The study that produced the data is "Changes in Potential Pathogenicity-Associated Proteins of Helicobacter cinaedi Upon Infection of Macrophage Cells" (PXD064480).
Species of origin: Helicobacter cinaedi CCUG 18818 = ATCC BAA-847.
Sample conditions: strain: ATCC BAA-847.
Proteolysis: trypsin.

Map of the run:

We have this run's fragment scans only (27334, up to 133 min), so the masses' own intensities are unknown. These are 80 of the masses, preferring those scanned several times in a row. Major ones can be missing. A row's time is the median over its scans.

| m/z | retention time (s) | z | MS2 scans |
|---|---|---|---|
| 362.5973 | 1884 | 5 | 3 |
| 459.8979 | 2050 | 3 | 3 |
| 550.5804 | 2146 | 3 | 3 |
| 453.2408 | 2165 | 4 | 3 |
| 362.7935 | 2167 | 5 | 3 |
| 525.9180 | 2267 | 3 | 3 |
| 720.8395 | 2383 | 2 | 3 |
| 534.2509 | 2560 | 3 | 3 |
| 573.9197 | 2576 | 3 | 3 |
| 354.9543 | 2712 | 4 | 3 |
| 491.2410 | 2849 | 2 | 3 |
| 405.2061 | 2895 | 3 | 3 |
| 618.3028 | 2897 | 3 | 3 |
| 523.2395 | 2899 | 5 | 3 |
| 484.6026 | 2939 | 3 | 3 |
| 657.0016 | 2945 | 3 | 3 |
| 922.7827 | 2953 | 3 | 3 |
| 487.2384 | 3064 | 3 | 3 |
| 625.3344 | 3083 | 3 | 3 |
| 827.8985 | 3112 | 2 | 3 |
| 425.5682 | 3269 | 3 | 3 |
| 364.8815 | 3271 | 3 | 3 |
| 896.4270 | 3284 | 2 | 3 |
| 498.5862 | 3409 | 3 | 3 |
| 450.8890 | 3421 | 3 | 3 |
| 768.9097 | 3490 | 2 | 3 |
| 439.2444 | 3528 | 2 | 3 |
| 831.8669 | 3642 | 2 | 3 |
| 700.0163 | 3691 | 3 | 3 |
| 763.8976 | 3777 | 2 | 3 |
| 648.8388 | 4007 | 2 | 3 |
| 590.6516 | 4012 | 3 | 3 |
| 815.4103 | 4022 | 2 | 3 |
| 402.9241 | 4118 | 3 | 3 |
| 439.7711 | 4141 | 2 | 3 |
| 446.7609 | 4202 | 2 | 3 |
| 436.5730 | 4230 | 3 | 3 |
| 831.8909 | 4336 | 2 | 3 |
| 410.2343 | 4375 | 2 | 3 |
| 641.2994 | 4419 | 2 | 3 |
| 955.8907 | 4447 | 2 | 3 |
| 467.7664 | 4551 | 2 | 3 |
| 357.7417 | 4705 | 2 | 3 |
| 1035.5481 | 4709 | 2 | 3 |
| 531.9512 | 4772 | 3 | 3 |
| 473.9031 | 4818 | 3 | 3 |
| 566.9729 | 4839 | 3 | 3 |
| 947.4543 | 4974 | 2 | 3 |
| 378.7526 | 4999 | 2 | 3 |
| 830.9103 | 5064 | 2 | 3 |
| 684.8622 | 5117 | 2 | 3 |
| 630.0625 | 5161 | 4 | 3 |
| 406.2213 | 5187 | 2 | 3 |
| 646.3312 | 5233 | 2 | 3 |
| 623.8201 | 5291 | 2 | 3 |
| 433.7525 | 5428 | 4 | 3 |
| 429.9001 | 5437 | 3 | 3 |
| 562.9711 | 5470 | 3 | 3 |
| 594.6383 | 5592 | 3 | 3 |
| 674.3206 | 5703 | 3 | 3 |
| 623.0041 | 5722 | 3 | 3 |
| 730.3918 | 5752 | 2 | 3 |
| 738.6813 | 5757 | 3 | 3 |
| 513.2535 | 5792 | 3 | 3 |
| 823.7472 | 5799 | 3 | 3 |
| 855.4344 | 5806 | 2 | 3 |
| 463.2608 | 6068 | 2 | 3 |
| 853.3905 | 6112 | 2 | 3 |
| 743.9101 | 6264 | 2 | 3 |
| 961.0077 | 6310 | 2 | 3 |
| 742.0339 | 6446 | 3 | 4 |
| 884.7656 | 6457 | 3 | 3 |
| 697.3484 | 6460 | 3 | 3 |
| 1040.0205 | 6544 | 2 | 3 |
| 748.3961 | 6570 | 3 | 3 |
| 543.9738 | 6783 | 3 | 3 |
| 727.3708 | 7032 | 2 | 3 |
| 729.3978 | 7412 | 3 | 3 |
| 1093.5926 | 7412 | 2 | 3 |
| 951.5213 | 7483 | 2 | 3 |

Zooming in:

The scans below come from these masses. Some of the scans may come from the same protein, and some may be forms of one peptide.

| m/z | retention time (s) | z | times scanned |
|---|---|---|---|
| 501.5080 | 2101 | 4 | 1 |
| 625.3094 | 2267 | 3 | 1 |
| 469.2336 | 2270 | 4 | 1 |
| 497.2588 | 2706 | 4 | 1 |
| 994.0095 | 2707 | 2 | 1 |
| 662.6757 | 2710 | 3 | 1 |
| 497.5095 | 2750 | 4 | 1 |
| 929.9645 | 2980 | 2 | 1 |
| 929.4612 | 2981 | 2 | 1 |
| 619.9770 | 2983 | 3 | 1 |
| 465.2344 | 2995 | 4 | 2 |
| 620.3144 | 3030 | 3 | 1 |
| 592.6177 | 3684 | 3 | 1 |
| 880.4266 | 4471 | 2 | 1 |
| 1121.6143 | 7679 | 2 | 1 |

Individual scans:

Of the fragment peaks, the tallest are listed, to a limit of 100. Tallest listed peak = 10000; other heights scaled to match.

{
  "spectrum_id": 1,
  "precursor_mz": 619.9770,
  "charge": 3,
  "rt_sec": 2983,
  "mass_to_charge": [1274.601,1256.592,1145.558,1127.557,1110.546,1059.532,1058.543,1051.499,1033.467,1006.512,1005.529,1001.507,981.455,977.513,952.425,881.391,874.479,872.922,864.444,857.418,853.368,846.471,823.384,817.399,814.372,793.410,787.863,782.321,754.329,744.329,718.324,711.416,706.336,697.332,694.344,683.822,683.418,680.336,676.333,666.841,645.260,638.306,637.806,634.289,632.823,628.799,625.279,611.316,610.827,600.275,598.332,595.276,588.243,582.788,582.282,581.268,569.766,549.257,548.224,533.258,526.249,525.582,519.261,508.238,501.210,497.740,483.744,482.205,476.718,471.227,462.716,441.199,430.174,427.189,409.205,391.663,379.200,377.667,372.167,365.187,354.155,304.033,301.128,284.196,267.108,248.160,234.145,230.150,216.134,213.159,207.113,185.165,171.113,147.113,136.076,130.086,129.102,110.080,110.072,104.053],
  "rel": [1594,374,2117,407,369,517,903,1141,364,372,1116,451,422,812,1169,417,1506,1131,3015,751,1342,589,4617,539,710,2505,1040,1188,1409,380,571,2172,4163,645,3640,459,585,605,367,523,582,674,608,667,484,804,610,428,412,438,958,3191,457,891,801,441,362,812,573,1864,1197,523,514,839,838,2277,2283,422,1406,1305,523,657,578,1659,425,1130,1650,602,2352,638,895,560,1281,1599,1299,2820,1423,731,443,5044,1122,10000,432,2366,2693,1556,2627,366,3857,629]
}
Best candidate: IVAYHESGHAVVSEMTK
Assignment confidence: very high
Alternative assignments: none in contention
Peak assignments: 104.053 immonium M | 110.072 immonium H | 129.102 y(1)-H2O | 130.086 y(1)-NH3 | 136.076 immonium Y | 147.113 y(1) | 171.113 internal VA | 185.165 a(2) | 213.159 b(2) | 230.150 y(2)-H2O | 248.160 y(2) | 267.108 internal HE | 284.196 b(3) | 301.128 internal YH | 372.167 internal AYH | 379.200 y(3) | 430.174 internal YHE | 497.740 b(9)++ | 501.210 internal AYHE | 508.238 y(4) | 525.582 y(14)+++ | 533.258 b(10)++ | 549.257 y(15)+++ | 582.282 y(16)+++ | 582.788 b(11)++ | 595.276 y(5) | 628.799 y(12)-H2O++ | 637.806 y(12)++ | 638.306 y(12)++ M+1 | 666.841 b(13)-H2O++ | 676.333 y(6)-H2O | 694.344 y(6) | 697.332 y(13)-H2O++ | 706.336 y(13)++ | 787.863 y(14)++ | 793.410 y(7) | 814.372 y(15)-H2O++ | 823.384 y(15)++ | 857.418 b(8) | 864.444 y(8) | 872.922 y(16)++ | 1001.507 y(9) | 1127.557 y(11)-H2O | 1145.558 y(11) | 1256.592 y(12)-H2O | 1274.601 y(12)

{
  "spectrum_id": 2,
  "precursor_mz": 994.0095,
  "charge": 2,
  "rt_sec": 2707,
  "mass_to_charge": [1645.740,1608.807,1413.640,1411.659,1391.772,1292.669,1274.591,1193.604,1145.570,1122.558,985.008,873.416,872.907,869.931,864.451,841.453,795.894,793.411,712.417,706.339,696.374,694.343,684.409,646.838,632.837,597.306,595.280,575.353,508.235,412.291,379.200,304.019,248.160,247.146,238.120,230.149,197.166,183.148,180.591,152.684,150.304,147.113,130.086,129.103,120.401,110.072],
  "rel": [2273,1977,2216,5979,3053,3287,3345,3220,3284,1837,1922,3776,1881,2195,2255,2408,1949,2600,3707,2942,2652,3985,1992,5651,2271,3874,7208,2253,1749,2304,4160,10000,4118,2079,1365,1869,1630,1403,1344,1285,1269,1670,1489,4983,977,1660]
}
Best candidate: KIVAYHESGHAVVSEMTK at M+1
Assignment confidence: very high
Alternative assignments: none in contention
Peak assignments: 110.072 immonium H | 129.103 y(1)-H2O | 130.086 y(1)-NH3 | 147.113 y(1) | 230.149 y(2)-H2O | 248.160 y(2) | 379.200 y(3) | 412.291 b(4) | 575.353 b(5) | 595.280 y(5) | 597.306 b(11)++ | 646.838 b(12)++ | 694.343 y(6) | 696.374 b(13)++ | 706.339 y(13)++ | 712.417 b(6) | 793.411 y(7) | 795.894 b(15)-NH3++ | 841.453 b(7) | 864.451 y(8) | 869.931 b(16)++ | 872.907 y(16)++ | 1122.558 b(10) | 1145.570 y(11) | 1193.604 b(11) | 1274.591 y(12) | 1292.669 b(12) | 1411.659 y(13) | 1645.740 y(15)

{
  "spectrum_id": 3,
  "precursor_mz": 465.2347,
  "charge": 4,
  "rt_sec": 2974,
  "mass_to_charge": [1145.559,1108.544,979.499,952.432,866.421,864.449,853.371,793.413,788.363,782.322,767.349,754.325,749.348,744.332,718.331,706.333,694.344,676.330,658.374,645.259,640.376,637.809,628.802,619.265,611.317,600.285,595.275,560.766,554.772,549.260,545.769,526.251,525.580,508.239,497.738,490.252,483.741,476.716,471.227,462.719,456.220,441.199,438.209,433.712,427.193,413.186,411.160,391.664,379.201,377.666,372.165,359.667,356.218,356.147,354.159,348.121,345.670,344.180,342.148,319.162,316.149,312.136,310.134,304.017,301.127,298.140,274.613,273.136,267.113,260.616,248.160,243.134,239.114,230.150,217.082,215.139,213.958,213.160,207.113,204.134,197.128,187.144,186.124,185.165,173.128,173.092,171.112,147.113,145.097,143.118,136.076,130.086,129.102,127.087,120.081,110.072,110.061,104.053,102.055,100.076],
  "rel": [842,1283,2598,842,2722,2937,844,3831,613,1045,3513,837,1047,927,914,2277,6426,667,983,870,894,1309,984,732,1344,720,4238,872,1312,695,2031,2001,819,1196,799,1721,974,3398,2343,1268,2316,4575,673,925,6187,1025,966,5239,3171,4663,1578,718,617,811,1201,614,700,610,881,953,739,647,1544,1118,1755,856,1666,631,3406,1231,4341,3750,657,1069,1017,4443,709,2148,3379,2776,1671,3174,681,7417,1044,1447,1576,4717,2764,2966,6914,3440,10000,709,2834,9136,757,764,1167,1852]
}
The same neutral mass as scan 1, in a different charge state and at about the same time. The peaks in common include that scan's y(6), y(7), y(8), y(11), y(12)++, y(13)++, y(14)+++ and y(15)+++.
Best candidate: IVAYHESGHAVVSEMTK
Assignment confidence: very high
Alternative assignments: none in contention
Peak assignments: 102.055 immonium E | 104.053 immonium M | 110.072 immonium H | 129.102 y(1)-H2O | 130.086 y(1)-NH3 | 136.076 immonium Y | 147.113 y(1) | 185.165 a(2) | 213.160 b(2) | 230.150 y(2)-H2O | 248.160 y(2) | 298.140 y(5)++ | 316.149 internal VSE | 348.121 internal SEM | 372.165 internal AYH | 379.201 y(3) | 411.160 internal HESG | 471.227 y(13)+++ | 497.738 b(9)++ | 508.239 y(4) | 525.580 y(14)+++ | 549.260 y(15)+++ | 595.275 y(5) | 628.802 y(12)-H2O++ | 637.809 y(12)++ | 676.330 y(6)-H2O | 694.344 y(6) | 706.333 y(13)++ | 793.413 y(7) | 864.449 y(8) | 1145.559 y(11)

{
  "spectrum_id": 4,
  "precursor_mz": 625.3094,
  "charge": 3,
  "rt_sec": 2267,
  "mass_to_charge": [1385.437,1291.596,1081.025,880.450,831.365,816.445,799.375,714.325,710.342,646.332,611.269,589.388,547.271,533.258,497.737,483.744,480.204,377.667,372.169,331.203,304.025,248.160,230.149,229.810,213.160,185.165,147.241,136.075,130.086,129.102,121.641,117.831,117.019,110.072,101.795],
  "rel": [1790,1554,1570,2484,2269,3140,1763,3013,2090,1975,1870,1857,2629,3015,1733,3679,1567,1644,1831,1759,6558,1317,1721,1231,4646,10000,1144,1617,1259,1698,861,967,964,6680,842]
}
Relative to scan 3, the neutral mass is about 16.00 Da heavier. Recurring here: scan 3's b(2), b(9)++ and y(2). Shifted by that mass, divided by the ion's charge: scan 3's y(5) to 611.269, y(6) to 710.342, y(8) to 880.450, y(13)++ to 714.325.
Best candidate: IVAYHESGHAVVSEM[+15.9949]TK
Assignment confidence: high
Alternative assignments: none in contention
Peak assignments: 110.072 immonium H | 129.102 y(1)-H2O | 130.086 y(1)-NH3 | 136.075 immonium Y | 185.165 a(2) | 213.160 b(2) | 230.149 y(2)-H2O | 248.160 y(2) | 372.169 internal AYH | 497.737 b(9)++ | 533.258 b(10)++ | 547.271 y(5)-CH4SO | 611.269 y(5) | 710.342 y(6) | 714.325 y(13)++ | 816.445 y(8)-CH4SO | 880.450 y(8)

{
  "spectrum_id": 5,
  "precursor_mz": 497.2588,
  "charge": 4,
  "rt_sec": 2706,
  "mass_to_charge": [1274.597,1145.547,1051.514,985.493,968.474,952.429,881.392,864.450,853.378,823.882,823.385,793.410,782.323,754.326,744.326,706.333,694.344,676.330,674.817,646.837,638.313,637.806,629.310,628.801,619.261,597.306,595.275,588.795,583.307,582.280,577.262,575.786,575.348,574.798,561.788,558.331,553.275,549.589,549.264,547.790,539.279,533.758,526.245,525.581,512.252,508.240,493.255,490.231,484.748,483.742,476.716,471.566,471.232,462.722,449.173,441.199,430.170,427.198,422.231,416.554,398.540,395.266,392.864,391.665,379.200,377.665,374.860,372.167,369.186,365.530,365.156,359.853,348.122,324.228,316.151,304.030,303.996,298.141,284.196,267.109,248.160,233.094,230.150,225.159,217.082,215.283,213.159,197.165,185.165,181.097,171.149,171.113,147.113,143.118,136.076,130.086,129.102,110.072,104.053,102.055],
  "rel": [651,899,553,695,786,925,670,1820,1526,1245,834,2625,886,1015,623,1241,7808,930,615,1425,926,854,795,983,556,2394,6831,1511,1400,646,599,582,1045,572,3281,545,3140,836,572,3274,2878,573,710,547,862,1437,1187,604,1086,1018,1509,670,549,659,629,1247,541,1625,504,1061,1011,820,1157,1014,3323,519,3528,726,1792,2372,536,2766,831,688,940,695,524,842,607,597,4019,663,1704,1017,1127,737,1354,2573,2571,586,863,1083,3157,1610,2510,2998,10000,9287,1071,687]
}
Against scan 3, this peptide measures about 128.10 Da heavier. Recurring here: that scan's y(6), y(7), y(8), y(11), y(12)++, y(13)++, y(14)+++ and y(15)+++. Moved by the same mass, divided by the ion's charge: that scan's b(9)++ to 561.788 (b(10)++ here).
Best candidate: KIVAYHESGHAVVSEMTK
Assignment confidence: very high
Alternative assignments: none in contention
Peak assignments: 102.055 immonium E | 104.053 immonium M | 110.072 immonium H | 129.102 y(1)-H2O | 130.086 y(1)-NH3 | 136.076 immonium Y | 143.118 internal VA-CO | 147.113 y(1) | 171.113 internal VA | 181.097 y(3)-H2O++ | 185.165 internal IV-CO | 213.159 internal IV | 217.082 internal ES | 225.159 b(2)-NH3 | 230.150 y(2)-H2O | 233.094 internal MT | 248.160 y(2) | 267.109 internal HE | 284.196 internal IVA | 298.141 y(5)++ | 316.151 internal VSE | 324.228 b(3)-NH3 | 348.122 internal SEM | 372.167 internal AYH | 374.860 b(10)+++ | 379.200 y(3) | 395.266 b(4)-NH3 | 398.540 b(11)+++ | 430.170 internal YHE | 471.232 internal VAYH | 484.748 b(9)-NH3++ | 490.231 y(4)-H2O | 493.255 b(9)++ | 508.240 y(4) | 525.581 y(14)+++ | 549.264 y(15)+++ | 553.275 b(10)-NH3++ | 558.331 b(5)-NH3 | 561.788 b(10)++ | 575.348 b(5) | 577.262 y(5)-H2O | 582.280 y(16)+++ | 588.795 b(11)-NH3++ | 595.275 y(5) | 597.306 b(11)++ | 628.801 y(12)-H2O++ | 637.806 y(12)++ | 638.313 y(12)++ M+1 | 646.837 b(12)++ | 676.330 y(6)-H2O | 694.344 y(6) | 706.333 y(13)++ | 793.410 y(7) | 823.385 y(15)++ | 823.882 y(15)++ M+1 | 864.450 y(8) | 968.474 b(9)-NH3 | 1145.547 y(11) | 1274.597 y(12)

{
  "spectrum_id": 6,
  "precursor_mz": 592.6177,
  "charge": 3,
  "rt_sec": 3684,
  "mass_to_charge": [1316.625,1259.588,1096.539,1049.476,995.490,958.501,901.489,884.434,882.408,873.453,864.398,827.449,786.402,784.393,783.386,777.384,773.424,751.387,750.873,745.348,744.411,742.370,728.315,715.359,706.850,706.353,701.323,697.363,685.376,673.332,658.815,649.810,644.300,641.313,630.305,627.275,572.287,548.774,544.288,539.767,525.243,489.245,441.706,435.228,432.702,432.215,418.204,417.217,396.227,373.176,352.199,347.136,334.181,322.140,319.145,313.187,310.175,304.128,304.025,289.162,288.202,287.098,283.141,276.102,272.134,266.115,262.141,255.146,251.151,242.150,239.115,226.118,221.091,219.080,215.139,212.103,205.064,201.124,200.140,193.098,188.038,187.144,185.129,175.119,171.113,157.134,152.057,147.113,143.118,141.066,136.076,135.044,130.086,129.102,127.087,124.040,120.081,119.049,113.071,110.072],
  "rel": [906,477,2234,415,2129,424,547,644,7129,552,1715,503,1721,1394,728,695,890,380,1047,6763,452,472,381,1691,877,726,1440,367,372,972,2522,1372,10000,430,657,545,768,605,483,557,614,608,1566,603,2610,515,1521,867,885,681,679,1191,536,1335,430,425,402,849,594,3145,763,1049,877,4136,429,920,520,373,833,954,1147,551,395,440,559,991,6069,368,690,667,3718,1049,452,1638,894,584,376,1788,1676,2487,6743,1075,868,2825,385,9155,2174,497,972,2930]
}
Best candidate: GM[+15.9949]AALGYTLHTPEENR
Assignment confidence: very high
Alternative assignments: none in contention
Peak assignments: 110.072 immonium H | 136.076 immonium Y | 141.066 b(2)-CH4SO | 143.118 internal LG-CO | 157.134 internal AL-CO | 171.113 internal LG | 175.119 y(1) | 185.129 internal AL | 187.144 internal TL-CO | 193.098 internal GY-CO | 205.064 b(2) | 212.103 b(3)-CH4SO | 215.139 internal TL | 219.080 internal M[+15.9949]A | 221.091 internal GY | 239.115 internal HT | 242.150 internal ALG | 251.151 internal LH | 272.134 y(2)-NH3 | 276.102 b(3) | 283.141 b(4)-CH4SO | 289.162 y(2) | 304.128 internal GYT-H2O | 313.187 internal AALG | 319.145 a(4) | 322.140 internal GYT | 347.136 b(4) | 352.199 internal TLH | 373.176 y(6)++ | 396.227 b(5)-CH4SO | 418.204 y(3) | 432.702 y(7)-H2O++ | 435.228 internal LGYT | 441.706 y(7)++ | 489.245 y(8)-H2O++ | 539.767 y(9)-H2O++ | 548.774 y(9)++ | 627.275 y(5)-NH3 | 630.305 y(10)++ | 644.300 y(5) | 649.810 y(11)-H2O++ | 658.815 y(11)++ | 706.353 y(12)-H2O++ | 706.850 y(12)-NH3++ | 715.359 y(12)++ | 728.315 y(6)-NH3 | 745.348 y(6) | 750.873 y(13)++ | 777.384 y(14)-H2O++ | 786.402 y(14)++ | 864.398 y(7)-H2O | 882.408 y(7) | 995.490 y(8) | 1096.539 y(9) | 1316.625 y(11)

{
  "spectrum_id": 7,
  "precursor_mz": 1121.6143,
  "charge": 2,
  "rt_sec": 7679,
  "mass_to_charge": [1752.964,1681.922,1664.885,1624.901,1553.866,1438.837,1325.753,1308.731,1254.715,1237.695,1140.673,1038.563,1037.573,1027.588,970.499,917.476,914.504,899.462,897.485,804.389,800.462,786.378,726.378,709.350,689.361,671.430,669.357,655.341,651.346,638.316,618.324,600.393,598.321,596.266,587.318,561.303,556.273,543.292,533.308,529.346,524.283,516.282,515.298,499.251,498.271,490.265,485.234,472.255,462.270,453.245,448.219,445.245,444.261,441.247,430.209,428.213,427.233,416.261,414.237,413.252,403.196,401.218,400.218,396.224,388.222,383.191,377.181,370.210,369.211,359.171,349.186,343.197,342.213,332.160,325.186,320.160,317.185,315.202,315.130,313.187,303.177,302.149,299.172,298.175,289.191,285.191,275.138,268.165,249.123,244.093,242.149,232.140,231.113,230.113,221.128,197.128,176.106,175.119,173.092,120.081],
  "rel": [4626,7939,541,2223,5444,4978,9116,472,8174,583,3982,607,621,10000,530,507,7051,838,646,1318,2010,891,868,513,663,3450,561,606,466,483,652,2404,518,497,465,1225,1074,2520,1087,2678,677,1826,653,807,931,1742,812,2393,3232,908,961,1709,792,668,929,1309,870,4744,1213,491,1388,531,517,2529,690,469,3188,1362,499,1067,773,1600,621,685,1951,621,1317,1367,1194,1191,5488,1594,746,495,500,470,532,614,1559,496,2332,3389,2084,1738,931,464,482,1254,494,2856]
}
Best candidate: FTAGLAGADLANIINEAALLAGR
Assignment confidence: very high
Alternative assignments: none in contention
Peak assignments: 120.081 immonium F | 173.092 internal TA | 175.119 y(1) | 221.128 a(2) | 230.113 internal TAG | 231.113 b(2)-H2O | 232.140 y(2) | 242.149 internal AGL | 244.093 internal NE | 249.123 b(2) | 299.172 internal LAN | 302.149 b(3)-H2O | 303.177 y(3) | 313.187 internal AGLA | 315.130 internal NEA | 320.160 b(3) | 343.197 internal TAGL | 349.186 a(4) | 359.171 b(4)-H2O | 377.181 b(4) | 416.261 y(4) | 428.213 internal INEA | 462.270 a(5) | 472.255 b(5)-H2O | 490.265 b(5) | 529.346 y(5) | 533.308 a(6) | 543.292 b(6)-H2O | 561.303 b(6) | 618.324 b(7) | 689.361 b(8) | 786.378 b(9)-H2O | 800.462 y(8) | 804.389 b(9) | 897.485 y(9)-NH3 | 899.462 b(10)-H2O | 914.504 y(9) | 917.476 b(10) | 970.499 b(11)-H2O | 1027.588 y(10) | 1140.673 y(11) | 1237.695 y(12)-NH3 | 1254.715 y(12) | 1308.731 y(13)-NH3 | 1325.753 y(13) | 1438.837 y(14) | 1553.866 y(15) | 1624.901 y(16) | 1664.885 y(17)-NH3 | 1681.922 y(17) | 1752.964 y(18)

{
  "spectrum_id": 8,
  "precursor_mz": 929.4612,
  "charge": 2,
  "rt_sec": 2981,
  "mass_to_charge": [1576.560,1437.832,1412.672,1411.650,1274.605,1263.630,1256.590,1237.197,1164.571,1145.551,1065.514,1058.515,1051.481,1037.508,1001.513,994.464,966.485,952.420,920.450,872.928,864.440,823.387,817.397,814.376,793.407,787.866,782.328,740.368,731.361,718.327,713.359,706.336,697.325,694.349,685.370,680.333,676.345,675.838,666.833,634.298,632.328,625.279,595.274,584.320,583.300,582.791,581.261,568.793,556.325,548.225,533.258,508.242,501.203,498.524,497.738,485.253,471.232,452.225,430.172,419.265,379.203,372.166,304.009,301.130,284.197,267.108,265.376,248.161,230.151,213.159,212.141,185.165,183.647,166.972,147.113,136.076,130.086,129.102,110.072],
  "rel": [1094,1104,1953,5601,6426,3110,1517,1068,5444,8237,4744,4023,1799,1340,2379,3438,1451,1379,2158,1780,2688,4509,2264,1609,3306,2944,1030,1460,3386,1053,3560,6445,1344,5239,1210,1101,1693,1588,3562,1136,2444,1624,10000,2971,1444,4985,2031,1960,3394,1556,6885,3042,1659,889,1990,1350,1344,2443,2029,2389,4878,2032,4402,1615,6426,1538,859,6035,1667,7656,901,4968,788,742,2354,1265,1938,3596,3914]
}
The same neutral mass as scan 1, at another charge and at about the same time. Shared peaks include scan 1's y(8), y(9), y(11), y(12), y(13)++, y(14)++, y(15)++ and y(16)++.
Best candidate: IVAYHESGHAVVSEMTK
Assignment confidence: very high
Alternative assignments: none in contention
Peak assignments: 110.072 immonium H | 129.102 y(1)-H2O | 130.086 y(1)-NH3 | 136.076 immonium Y | 147.113 y(1) | 185.165 a(2) | 213.159 b(2) | 230.151 y(2)-H2O | 248.161 y(2) | 267.108 internal HE | 284.197 b(3) | 301.130 internal YH | 372.166 internal AYH | 379.203 y(3) | 430.172 internal YHE | 471.232 internal VAYH | 497.738 b(9)++ | 508.242 y(4) | 533.258 b(10)++ | 556.325 a(5) | 582.791 b(11)++ | 584.320 b(5) | 595.274 y(5) | 632.328 b(12)++ | 666.833 b(13)-H2O++ | 675.838 b(13)++ | 676.345 y(6)-H2O | 685.370 a(6) | 694.349 y(6) | 697.325 y(13)-H2O++ | 706.336 y(13)++ | 713.359 b(6) | 731.361 b(14)-H2O++ | 740.368 b(14)++ | 787.866 y(14)++ | 793.407 y(7) | 814.376 y(15)-H2O++ | 823.387 y(15)++ | 864.440 y(8) | 872.928 y(16)++ | 920.450 prec-H2O++ | 994.464 b(9) | 1001.513 y(9) | 1037.508 a(10) | 1058.515 y(10) | 1065.514 b(10) | 1145.551 y(11) | 1164.571 b(11) | 1256.590 y(12)-H2O | 1263.630 b(12) | 1274.605 y(12) | 1411.650 y(13)

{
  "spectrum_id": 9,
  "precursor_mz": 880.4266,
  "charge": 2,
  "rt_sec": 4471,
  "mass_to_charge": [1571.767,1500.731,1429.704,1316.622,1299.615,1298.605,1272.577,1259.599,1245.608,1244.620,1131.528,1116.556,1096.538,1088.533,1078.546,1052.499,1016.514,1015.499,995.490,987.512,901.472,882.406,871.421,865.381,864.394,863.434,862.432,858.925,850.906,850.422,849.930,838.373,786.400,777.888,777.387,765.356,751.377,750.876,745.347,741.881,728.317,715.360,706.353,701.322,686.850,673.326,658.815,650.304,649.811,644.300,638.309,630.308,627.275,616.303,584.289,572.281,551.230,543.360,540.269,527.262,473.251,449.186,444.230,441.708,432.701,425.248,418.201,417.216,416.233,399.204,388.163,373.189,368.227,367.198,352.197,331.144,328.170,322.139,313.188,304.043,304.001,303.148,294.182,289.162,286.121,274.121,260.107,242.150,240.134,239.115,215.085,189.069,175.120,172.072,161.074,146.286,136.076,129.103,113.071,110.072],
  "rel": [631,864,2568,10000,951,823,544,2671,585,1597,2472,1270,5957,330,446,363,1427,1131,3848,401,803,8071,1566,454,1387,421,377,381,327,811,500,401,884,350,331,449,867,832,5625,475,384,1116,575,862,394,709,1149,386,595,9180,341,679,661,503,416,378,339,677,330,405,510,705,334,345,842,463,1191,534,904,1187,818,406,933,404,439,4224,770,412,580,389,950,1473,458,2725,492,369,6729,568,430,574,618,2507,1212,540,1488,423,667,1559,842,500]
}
Compared with scan 6, this peptide measures about 15.99 Da lighter. The peaks in common include scan 6's y(8), y(9), y(10)++, y(11), y(11)++, y(12)++, y(13)++ and y(14)++. Shifted by that mass: that scan's b(2) to 189.069, b(3) to 260.107, b(4) to 331.144.
Best candidate: GMAALGYTLHTPEENR
Assignment confidence: very high
Alternative assignments: none in contention
Peak assignments: 110.072 immonium H | 136.076 immonium Y | 161.074 a(2) | 175.120 y(1) | 189.069 b(2) | 239.115 internal HT | 242.150 internal ALG | 260.107 b(3) | 274.121 internal MAA | 289.162 y(2) | 303.148 a(4) | 313.188 internal AALG | 322.139 internal GYT | 331.144 b(4) | 352.197 internal TLH | 416.233 a(5) | 418.201 y(3) | 444.230 b(5) | 627.275 y(5)-NH3 | 630.308 y(10)++ | 644.300 y(5) | 649.811 y(11)-H2O++ | 650.304 y(11)-NH3++ | 658.815 y(11)++ | 706.353 y(12)-H2O++ | 715.360 y(12)++ | 728.317 y(6)-NH3 | 745.347 y(6) | 750.876 y(13)++ | 751.377 y(13)++ M+1 | 765.356 b(8) | 777.387 y(14)-H2O++ | 777.888 y(14)-NH3++ | 786.400 y(14)++ | 864.394 y(7)-H2O | 865.381 y(7)-NH3 | 871.421 prec-H2O++ | 882.406 y(7) | 987.512 a(10) | 995.490 y(8) | 1015.499 b(10) | 1096.538 y(9) | 1116.556 b(11) | 1259.599 y(10) | 1298.605 y(11)-H2O | 1299.615 y(11)-H2O M+1 | 1316.622 y(11) | 1429.704 y(12) | 1500.731 y(13) | 1571.767 y(14)

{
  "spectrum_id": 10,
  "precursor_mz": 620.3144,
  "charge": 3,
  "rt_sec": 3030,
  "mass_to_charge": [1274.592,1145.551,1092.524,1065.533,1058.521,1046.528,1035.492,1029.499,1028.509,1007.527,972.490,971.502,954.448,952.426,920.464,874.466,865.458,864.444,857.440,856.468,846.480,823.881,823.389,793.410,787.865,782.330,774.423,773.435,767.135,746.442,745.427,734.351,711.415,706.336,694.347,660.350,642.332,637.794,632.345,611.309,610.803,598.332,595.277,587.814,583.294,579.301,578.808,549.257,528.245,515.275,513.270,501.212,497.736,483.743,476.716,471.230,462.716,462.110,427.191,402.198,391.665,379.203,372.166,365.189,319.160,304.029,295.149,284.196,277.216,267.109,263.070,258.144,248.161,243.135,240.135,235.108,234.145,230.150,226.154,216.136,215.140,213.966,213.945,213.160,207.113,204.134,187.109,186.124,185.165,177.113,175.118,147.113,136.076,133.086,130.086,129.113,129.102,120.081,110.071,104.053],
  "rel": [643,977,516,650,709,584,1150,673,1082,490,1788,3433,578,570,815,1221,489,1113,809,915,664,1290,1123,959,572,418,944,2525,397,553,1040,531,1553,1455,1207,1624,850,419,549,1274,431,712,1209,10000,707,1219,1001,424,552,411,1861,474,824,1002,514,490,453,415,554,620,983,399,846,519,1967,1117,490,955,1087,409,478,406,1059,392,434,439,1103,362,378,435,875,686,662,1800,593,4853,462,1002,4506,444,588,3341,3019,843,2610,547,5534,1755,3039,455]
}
Best candidate: IVAYHESGHAVVSEMTK at M+1
Assignment confidence: very high
Alternative assignments: none in contention
Peak assignments: 104.053 immonium M | 110.071 immonium H | 129.102 y(1)-H2O | 130.086 y(1)-NH3 | 136.076 immonium Y | 147.113 y(1) | 185.165 a(2) | 213.160 b(2) | 230.150 y(2)-H2O | 248.161 y(2) | 284.196 b(3) | 372.166 internal AYH | 379.203 y(3) | 497.736 b(9)++ | 501.212 internal AYHE | 549.257 y(15)+++ | 595.277 y(5) | 637.794 y(12)++ | 694.347 y(6) | 706.336 y(13)++ | 787.865 y(14)++ | 793.410 y(7) | 823.389 y(15)++ | 864.444 y(8) | 1058.521 y(10) | 1145.551 y(11) | 1274.592 y(12)

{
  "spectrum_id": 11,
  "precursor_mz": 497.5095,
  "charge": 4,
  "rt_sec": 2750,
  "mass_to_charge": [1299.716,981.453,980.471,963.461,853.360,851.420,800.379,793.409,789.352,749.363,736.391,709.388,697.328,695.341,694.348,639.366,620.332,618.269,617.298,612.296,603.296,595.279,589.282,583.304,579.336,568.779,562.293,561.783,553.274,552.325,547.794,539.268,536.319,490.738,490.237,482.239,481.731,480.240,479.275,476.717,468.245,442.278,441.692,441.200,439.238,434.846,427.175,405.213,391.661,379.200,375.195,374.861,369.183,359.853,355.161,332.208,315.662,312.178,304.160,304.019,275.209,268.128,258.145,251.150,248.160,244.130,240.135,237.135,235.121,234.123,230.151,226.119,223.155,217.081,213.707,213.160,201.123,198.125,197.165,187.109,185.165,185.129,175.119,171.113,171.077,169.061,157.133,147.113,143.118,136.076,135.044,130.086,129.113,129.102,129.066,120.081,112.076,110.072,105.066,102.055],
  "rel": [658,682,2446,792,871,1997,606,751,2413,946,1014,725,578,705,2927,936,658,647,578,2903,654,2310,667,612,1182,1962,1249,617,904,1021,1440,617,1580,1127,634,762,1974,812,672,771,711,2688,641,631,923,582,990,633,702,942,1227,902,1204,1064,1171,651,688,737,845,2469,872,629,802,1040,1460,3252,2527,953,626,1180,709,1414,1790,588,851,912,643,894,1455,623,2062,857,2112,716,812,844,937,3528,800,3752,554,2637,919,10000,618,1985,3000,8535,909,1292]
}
Best candidate: KIVAYHESGHAVVSEMTK at M+1
Assignment confidence: high
Alternative assignments: none in contention
Peak assignments: 102.055 immonium E | 110.072 immonium H | 129.102 y(1)-H2O | 130.086 y(1)-NH3 | 136.076 immonium Y | 147.113 y(1) | 230.151 y(2)-H2O | 248.160 y(2) | 374.861 b(10)+++ | 375.195 b(10)+++ M+1 | 379.200 y(3) | 490.237 y(4)-H2O | 553.274 b(10)-NH3++ | 561.783 b(10)++ | 595.279 y(5) | 694.348 y(6) | 697.328 y(13)-H2O++ | 793.409 y(7)

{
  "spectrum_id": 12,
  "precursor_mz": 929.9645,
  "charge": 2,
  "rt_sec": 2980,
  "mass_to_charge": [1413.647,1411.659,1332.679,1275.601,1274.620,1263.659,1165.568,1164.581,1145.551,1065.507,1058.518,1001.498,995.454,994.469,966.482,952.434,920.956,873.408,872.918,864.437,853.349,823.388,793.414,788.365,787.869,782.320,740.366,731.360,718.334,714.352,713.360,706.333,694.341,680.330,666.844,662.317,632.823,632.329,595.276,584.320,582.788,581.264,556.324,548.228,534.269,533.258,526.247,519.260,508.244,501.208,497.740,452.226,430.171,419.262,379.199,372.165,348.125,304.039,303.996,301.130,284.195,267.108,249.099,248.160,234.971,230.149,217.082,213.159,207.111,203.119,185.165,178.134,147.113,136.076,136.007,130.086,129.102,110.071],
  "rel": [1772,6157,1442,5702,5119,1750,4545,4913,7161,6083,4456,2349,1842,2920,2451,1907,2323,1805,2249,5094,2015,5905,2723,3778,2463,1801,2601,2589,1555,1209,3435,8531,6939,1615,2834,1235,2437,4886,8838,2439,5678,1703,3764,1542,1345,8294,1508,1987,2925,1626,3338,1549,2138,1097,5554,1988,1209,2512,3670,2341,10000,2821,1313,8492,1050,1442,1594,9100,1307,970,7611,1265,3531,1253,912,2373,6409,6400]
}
Best candidate: IVAYHESGHAVVSEMTK at M+1
Assignment confidence: very high
Alternative assignments: none in contention
Peak assignments: 110.071 immonium H | 129.102 y(1)-H2O | 130.086 y(1)-NH3 | 136.076 immonium Y | 147.113 y(1) | 185.165 a(2) | 213.159 b(2) | 217.082 internal ES | 230.149 y(2)-H2O | 248.160 y(2) | 249.099 internal HE-H2O | 267.108 internal HE | 284.195 b(3) | 301.130 internal YH | 348.125 internal SEM | 372.165 internal AYH | 379.199 y(3) | 430.171 internal YHE | 497.740 b(9)++ | 501.208 internal AYHE | 508.244 y(4) | 533.258 b(10)++ | 556.324 a(5) | 582.788 b(11)++ | 584.320 b(5) | 595.276 y(5) | 632.329 b(12)++ | 666.844 b(13)-H2O++ | 694.341 y(6) | 706.333 y(13)++ | 713.360 b(6) | 731.360 b(14)-H2O++ | 740.366 b(14)++ | 787.869 y(14)++ | 788.365 y(14)++ M+1 | 793.414 y(7) | 823.388 y(15)++ | 864.437 y(8) | 872.918 y(16)++ | 920.956 prec-NH3++ | 966.482 a(9) | 994.469 b(9) | 1001.498 y(9) | 1058.518 y(10) | 1065.507 b(10) | 1145.551 y(11) | 1164.581 b(11) | 1263.659 b(12) | 1274.620 y(12) | 1332.679 b(13)-H2O | 1411.659 y(13)

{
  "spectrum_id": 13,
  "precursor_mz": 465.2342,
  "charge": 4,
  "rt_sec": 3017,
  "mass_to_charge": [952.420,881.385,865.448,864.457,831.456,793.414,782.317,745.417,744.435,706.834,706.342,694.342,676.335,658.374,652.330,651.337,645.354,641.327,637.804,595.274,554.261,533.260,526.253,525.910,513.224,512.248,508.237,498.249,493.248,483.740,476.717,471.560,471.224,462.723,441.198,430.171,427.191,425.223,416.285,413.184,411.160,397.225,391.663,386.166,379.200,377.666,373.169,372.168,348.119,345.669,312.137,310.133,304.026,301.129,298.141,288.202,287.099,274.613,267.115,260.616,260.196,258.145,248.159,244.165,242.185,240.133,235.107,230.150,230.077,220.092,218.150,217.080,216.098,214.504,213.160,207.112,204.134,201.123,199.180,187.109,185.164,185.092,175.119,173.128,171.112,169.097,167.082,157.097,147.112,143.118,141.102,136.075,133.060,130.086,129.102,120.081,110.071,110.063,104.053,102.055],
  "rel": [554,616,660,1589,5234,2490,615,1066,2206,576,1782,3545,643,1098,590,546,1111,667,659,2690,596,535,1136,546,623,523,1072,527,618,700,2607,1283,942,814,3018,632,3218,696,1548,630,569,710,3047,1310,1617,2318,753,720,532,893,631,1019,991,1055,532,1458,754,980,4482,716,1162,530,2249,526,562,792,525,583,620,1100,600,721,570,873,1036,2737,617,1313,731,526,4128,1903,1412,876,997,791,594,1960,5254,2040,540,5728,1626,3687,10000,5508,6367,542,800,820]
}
Same neutral mass as scan 8, in a different charge state. Shared peaks include scan 8's y(2), y(3), y(4), y(5), y(6), y(7), y(8) and y(13)++.
Best candidate: IVAYHESGHAVVSEMTK
Assignment confidence: very high
Alternative assignments: none in contention
Peak assignments: 102.055 immonium E | 104.053 immonium M | 110.071 immonium H | 129.102 y(1)-H2O | 130.086 y(1)-NH3 | 136.075 immonium Y | 147.112 y(1) | 185.164 a(2) | 213.160 b(2) | 230.150 y(2)-H2O | 248.159 y(2) | 298.141 y(5)++ | 348.119 internal SEM | 372.168 internal AYH | 379.200 y(3) | 411.160 internal HESG | 430.171 internal YHE | 471.224 y(13)+++ | 471.560 y(13)+++ M+1 | 508.237 y(4) | 533.260 b(10)++ | 595.274 y(5) | 637.804 y(12)++ | 676.335 y(6)-H2O | 694.342 y(6) | 706.342 y(13)++ | 793.414 y(7) | 864.457 y(8)

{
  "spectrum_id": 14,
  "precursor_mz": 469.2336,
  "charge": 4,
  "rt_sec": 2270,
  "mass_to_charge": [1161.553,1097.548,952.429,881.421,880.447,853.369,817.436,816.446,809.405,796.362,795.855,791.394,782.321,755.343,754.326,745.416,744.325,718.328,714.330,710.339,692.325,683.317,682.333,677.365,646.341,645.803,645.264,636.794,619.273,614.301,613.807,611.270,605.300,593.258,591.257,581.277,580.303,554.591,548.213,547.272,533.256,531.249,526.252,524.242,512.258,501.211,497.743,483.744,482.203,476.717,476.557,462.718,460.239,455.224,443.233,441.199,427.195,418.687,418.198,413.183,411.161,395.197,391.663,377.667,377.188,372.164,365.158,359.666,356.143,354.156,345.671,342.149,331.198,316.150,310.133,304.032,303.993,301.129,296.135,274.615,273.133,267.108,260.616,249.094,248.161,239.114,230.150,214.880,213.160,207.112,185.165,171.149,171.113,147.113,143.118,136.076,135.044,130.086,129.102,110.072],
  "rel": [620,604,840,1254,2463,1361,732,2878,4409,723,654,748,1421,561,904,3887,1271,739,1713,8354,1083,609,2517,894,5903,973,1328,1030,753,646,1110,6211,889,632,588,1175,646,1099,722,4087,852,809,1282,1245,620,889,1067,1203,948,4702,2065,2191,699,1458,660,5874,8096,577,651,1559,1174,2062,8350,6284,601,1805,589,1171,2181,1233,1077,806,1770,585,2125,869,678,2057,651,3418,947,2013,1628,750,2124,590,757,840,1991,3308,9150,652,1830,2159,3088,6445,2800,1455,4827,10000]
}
Same neutral mass as scan 4, in a different charge state and at about the same time. The peaks in common include that scan's b(2), b(9)++, b(10)++, y(2), y(5), y(6), y(8) and y(13)++.
Best candidate: IVAYHESGHAVVSEM[+15.9949]TK
Assignment confidence: very high
Alternative assignments: none in contention
Peak assignments: 110.072 immonium H | 129.102 y(1)-H2O | 130.086 y(1)-NH3 | 136.076 immonium Y | 147.113 y(1) | 185.165 a(2) | 213.160 b(2) | 230.150 y(2)-H2O | 248.161 y(2) | 316.150 internal VSE | 331.198 y(3)-CH4SO | 372.164 internal AYH | 377.188 y(3)-H2O | 395.197 y(3) | 411.161 internal HESG | 460.239 y(4)-CH4SO | 476.557 y(13)+++ | 497.743 b(9)++ | 501.211 internal AYHE | 524.242 y(4) | 533.256 b(10)++ | 547.272 y(5)-CH4SO | 554.591 y(15)+++ | 581.277 y(11)++ | 593.258 y(5)-H2O | 611.270 y(5) | 613.807 y(12)-CH4SO++ | 636.794 y(12)-H2O++ | 645.803 y(12)++ | 646.341 y(6)-CH4SO | 682.333 y(13)-CH4SO++ | 692.325 y(6)-H2O | 710.339 y(6) | 714.330 y(13)++ | 791.394 y(7)-H2O | 795.855 y(14)++ | 796.362 y(14)++ M+1 | 809.405 y(7) | 816.446 y(8)-CH4SO | 880.447 y(8) | 1161.553 y(11)

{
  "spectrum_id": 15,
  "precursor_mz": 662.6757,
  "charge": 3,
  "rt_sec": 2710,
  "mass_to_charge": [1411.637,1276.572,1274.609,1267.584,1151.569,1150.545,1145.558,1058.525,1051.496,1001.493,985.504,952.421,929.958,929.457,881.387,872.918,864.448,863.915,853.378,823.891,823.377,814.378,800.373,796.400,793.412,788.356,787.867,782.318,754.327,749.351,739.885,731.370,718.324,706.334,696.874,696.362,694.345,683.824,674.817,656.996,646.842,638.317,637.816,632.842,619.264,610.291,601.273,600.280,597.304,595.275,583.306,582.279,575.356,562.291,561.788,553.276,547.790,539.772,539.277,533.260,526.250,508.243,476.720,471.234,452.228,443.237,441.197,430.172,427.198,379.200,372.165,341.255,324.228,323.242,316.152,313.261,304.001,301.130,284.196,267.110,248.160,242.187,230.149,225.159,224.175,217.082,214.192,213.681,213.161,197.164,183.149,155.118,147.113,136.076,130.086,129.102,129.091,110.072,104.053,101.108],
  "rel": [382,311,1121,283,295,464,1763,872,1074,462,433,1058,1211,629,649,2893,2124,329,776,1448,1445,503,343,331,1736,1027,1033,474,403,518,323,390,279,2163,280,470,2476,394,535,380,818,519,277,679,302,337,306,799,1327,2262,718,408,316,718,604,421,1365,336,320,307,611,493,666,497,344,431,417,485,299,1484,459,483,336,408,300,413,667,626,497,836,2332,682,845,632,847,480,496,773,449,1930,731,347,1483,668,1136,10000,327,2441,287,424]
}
Same neutral mass as scan 5, at another charge and at about the same time. The peaks in common include that scan's y(7), y(8), y(11), y(12), y(12)++, y(13)++, y(15)++ and y(16)+++.
Best candidate: KIVAYHESGHAVVSEMTK
Assignment confidence: very high
Alternative assignments: none in contention
Peak assignments: 101.108 a(1) | 104.053 immonium M | 110.072 immonium H | 129.102 y(1)-H2O | 130.086 y(1)-NH3 | 136.076 immonium Y | 147.113 y(1) | 213.161 internal IV | 214.192 a(2) | 217.082 internal ES | 224.175 b(2)-H2O | 225.159 b(2)-NH3 | 230.149 y(2)-H2O | 242.187 b(2) | 248.160 y(2) | 267.110 internal HE | 284.196 internal IVA | 301.130 internal YH | 313.261 a(3) | 316.152 internal VSE | 323.242 b(3)-H2O | 324.228 b(3)-NH3 | 341.255 b(3) | 372.165 internal AYH | 379.200 y(3) | 430.172 internal YHE | 471.234 internal VAYH | 508.243 y(4) | 553.276 b(10)-NH3++ | 561.788 b(10)++ | 562.291 b(10)++ M+1 | 575.356 b(5) | 582.279 y(16)+++ | 595.275 y(5) | 597.304 b(11)++ | 637.816 y(12)++ | 638.317 b(12)-NH3++ | 646.842 b(12)++ | 656.996 prec-NH3+++ | 694.345 y(6) | 696.362 b(13)++ | 706.334 y(13)++ | 731.370 b(14)-NH3++ | 739.885 b(14)++ | 787.867 y(14)++ | 793.412 y(7) | 814.378 y(15)-H2O++ | 823.377 y(15)++ | 863.915 y(16)-H2O++ | 864.448 y(8) | 872.918 y(16)++ | 929.457 y(17)++ | 929.958 y(17)++ M+1 | 985.504 b(9) | 1001.493 y(9) | 1058.525 y(10) | 1145.558 y(11) | 1274.609 y(12) | 1411.637 y(13)

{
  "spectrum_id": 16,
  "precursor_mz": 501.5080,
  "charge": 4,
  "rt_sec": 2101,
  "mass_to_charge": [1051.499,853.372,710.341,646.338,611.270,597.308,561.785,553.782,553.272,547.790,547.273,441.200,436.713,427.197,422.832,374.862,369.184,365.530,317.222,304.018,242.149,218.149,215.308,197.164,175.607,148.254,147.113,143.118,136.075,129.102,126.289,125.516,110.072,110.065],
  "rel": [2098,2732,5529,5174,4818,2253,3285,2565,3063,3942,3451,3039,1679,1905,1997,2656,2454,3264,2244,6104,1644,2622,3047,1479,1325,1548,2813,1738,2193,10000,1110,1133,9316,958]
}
Best candidate: KIVAYHESGHAVVSEM[+15.9949]TK at M+1
Assignment confidence: high
Alternative assignments: none in contention
Peak assignments: 110.072 immonium H | 129.102 y(1)-H2O | 136.075 immonium Y | 147.113 y(1) | 374.862 b(10)+++ | 547.273 y(5)-CH4SO | 553.272 b(10)-NH3++ | 561.785 b(10)++ | 597.308 b(11)++ | 611.270 y(5) | 646.338 y(6)-CH4SO | 710.341 y(6)

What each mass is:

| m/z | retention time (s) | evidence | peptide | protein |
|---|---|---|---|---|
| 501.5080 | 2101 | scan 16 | KIVAYHESGHAVVSEM[+15.9949]TK at M+1 | ATP-dependent zinc metalloprotease FtsH (A0AAI8ML69) |
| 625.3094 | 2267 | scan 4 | IVAYHESGHAVVSEM[+15.9949]TK | ATP-dependent zinc metalloprotease FtsH (A0AAI8ML69) |
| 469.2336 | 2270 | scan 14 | IVAYHESGHAVVSEM[+15.9949]TK | ATP-dependent zinc metalloprotease FtsH (A0AAI8ML69) |
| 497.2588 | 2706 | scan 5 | KIVAYHESGHAVVSEMTK | ATP-dependent zinc metalloprotease FtsH (A0AAI8ML69) |
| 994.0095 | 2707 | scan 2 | KIVAYHESGHAVVSEMTK at M+1 | ATP-dependent zinc metalloprotease FtsH (A0AAI8ML69) |
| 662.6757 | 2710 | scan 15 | KIVAYHESGHAVVSEMTK | ATP-dependent zinc metalloprotease FtsH (A0AAI8ML69) |
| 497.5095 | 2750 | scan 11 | KIVAYHESGHAVVSEMTK at M+1 | ATP-dependent zinc metalloprotease FtsH (A0AAI8ML69) |
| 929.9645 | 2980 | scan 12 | IVAYHESGHAVVSEMTK at M+1 | ATP-dependent zinc metalloprotease FtsH (A0AAI8ML69) |
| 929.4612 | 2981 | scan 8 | IVAYHESGHAVVSEMTK | ATP-dependent zinc metalloprotease FtsH (A0AAI8ML69) |
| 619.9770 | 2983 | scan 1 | IVAYHESGHAVVSEMTK | ATP-dependent zinc metalloprotease FtsH (A0AAI8ML69) |
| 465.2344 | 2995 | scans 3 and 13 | IVAYHESGHAVVSEMTK | ATP-dependent zinc metalloprotease FtsH (A0AAI8ML69) |
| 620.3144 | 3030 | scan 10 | IVAYHESGHAVVSEMTK at M+1 | ATP-dependent zinc metalloprotease FtsH (A0AAI8ML69) |
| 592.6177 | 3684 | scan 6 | GM[+15.9949]AALGYTLHTPEENR | ATP-dependent zinc metalloprotease FtsH (A0AAI8ML69) |
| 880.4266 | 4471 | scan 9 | GMAALGYTLHTPEENR | ATP-dependent zinc metalloprotease FtsH (A0AAI8ML69) |
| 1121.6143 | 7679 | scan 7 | FTAGLAGADLANIINEAALLAGR | ATP-dependent zinc metalloprotease FtsH (A0AAI8ML69) |

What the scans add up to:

- Scans 1, 2, 3, 4, 5, 6, 7, 8, 9, 10, 11, 12, 13, 14, 15 and 16: 4 peptides of ATP-dependent zinc metalloprotease FtsH (ftsH_2, A0AAI8ML69). These scans cover residues 373-395, 430-447 and 461-476 of its 631 residues.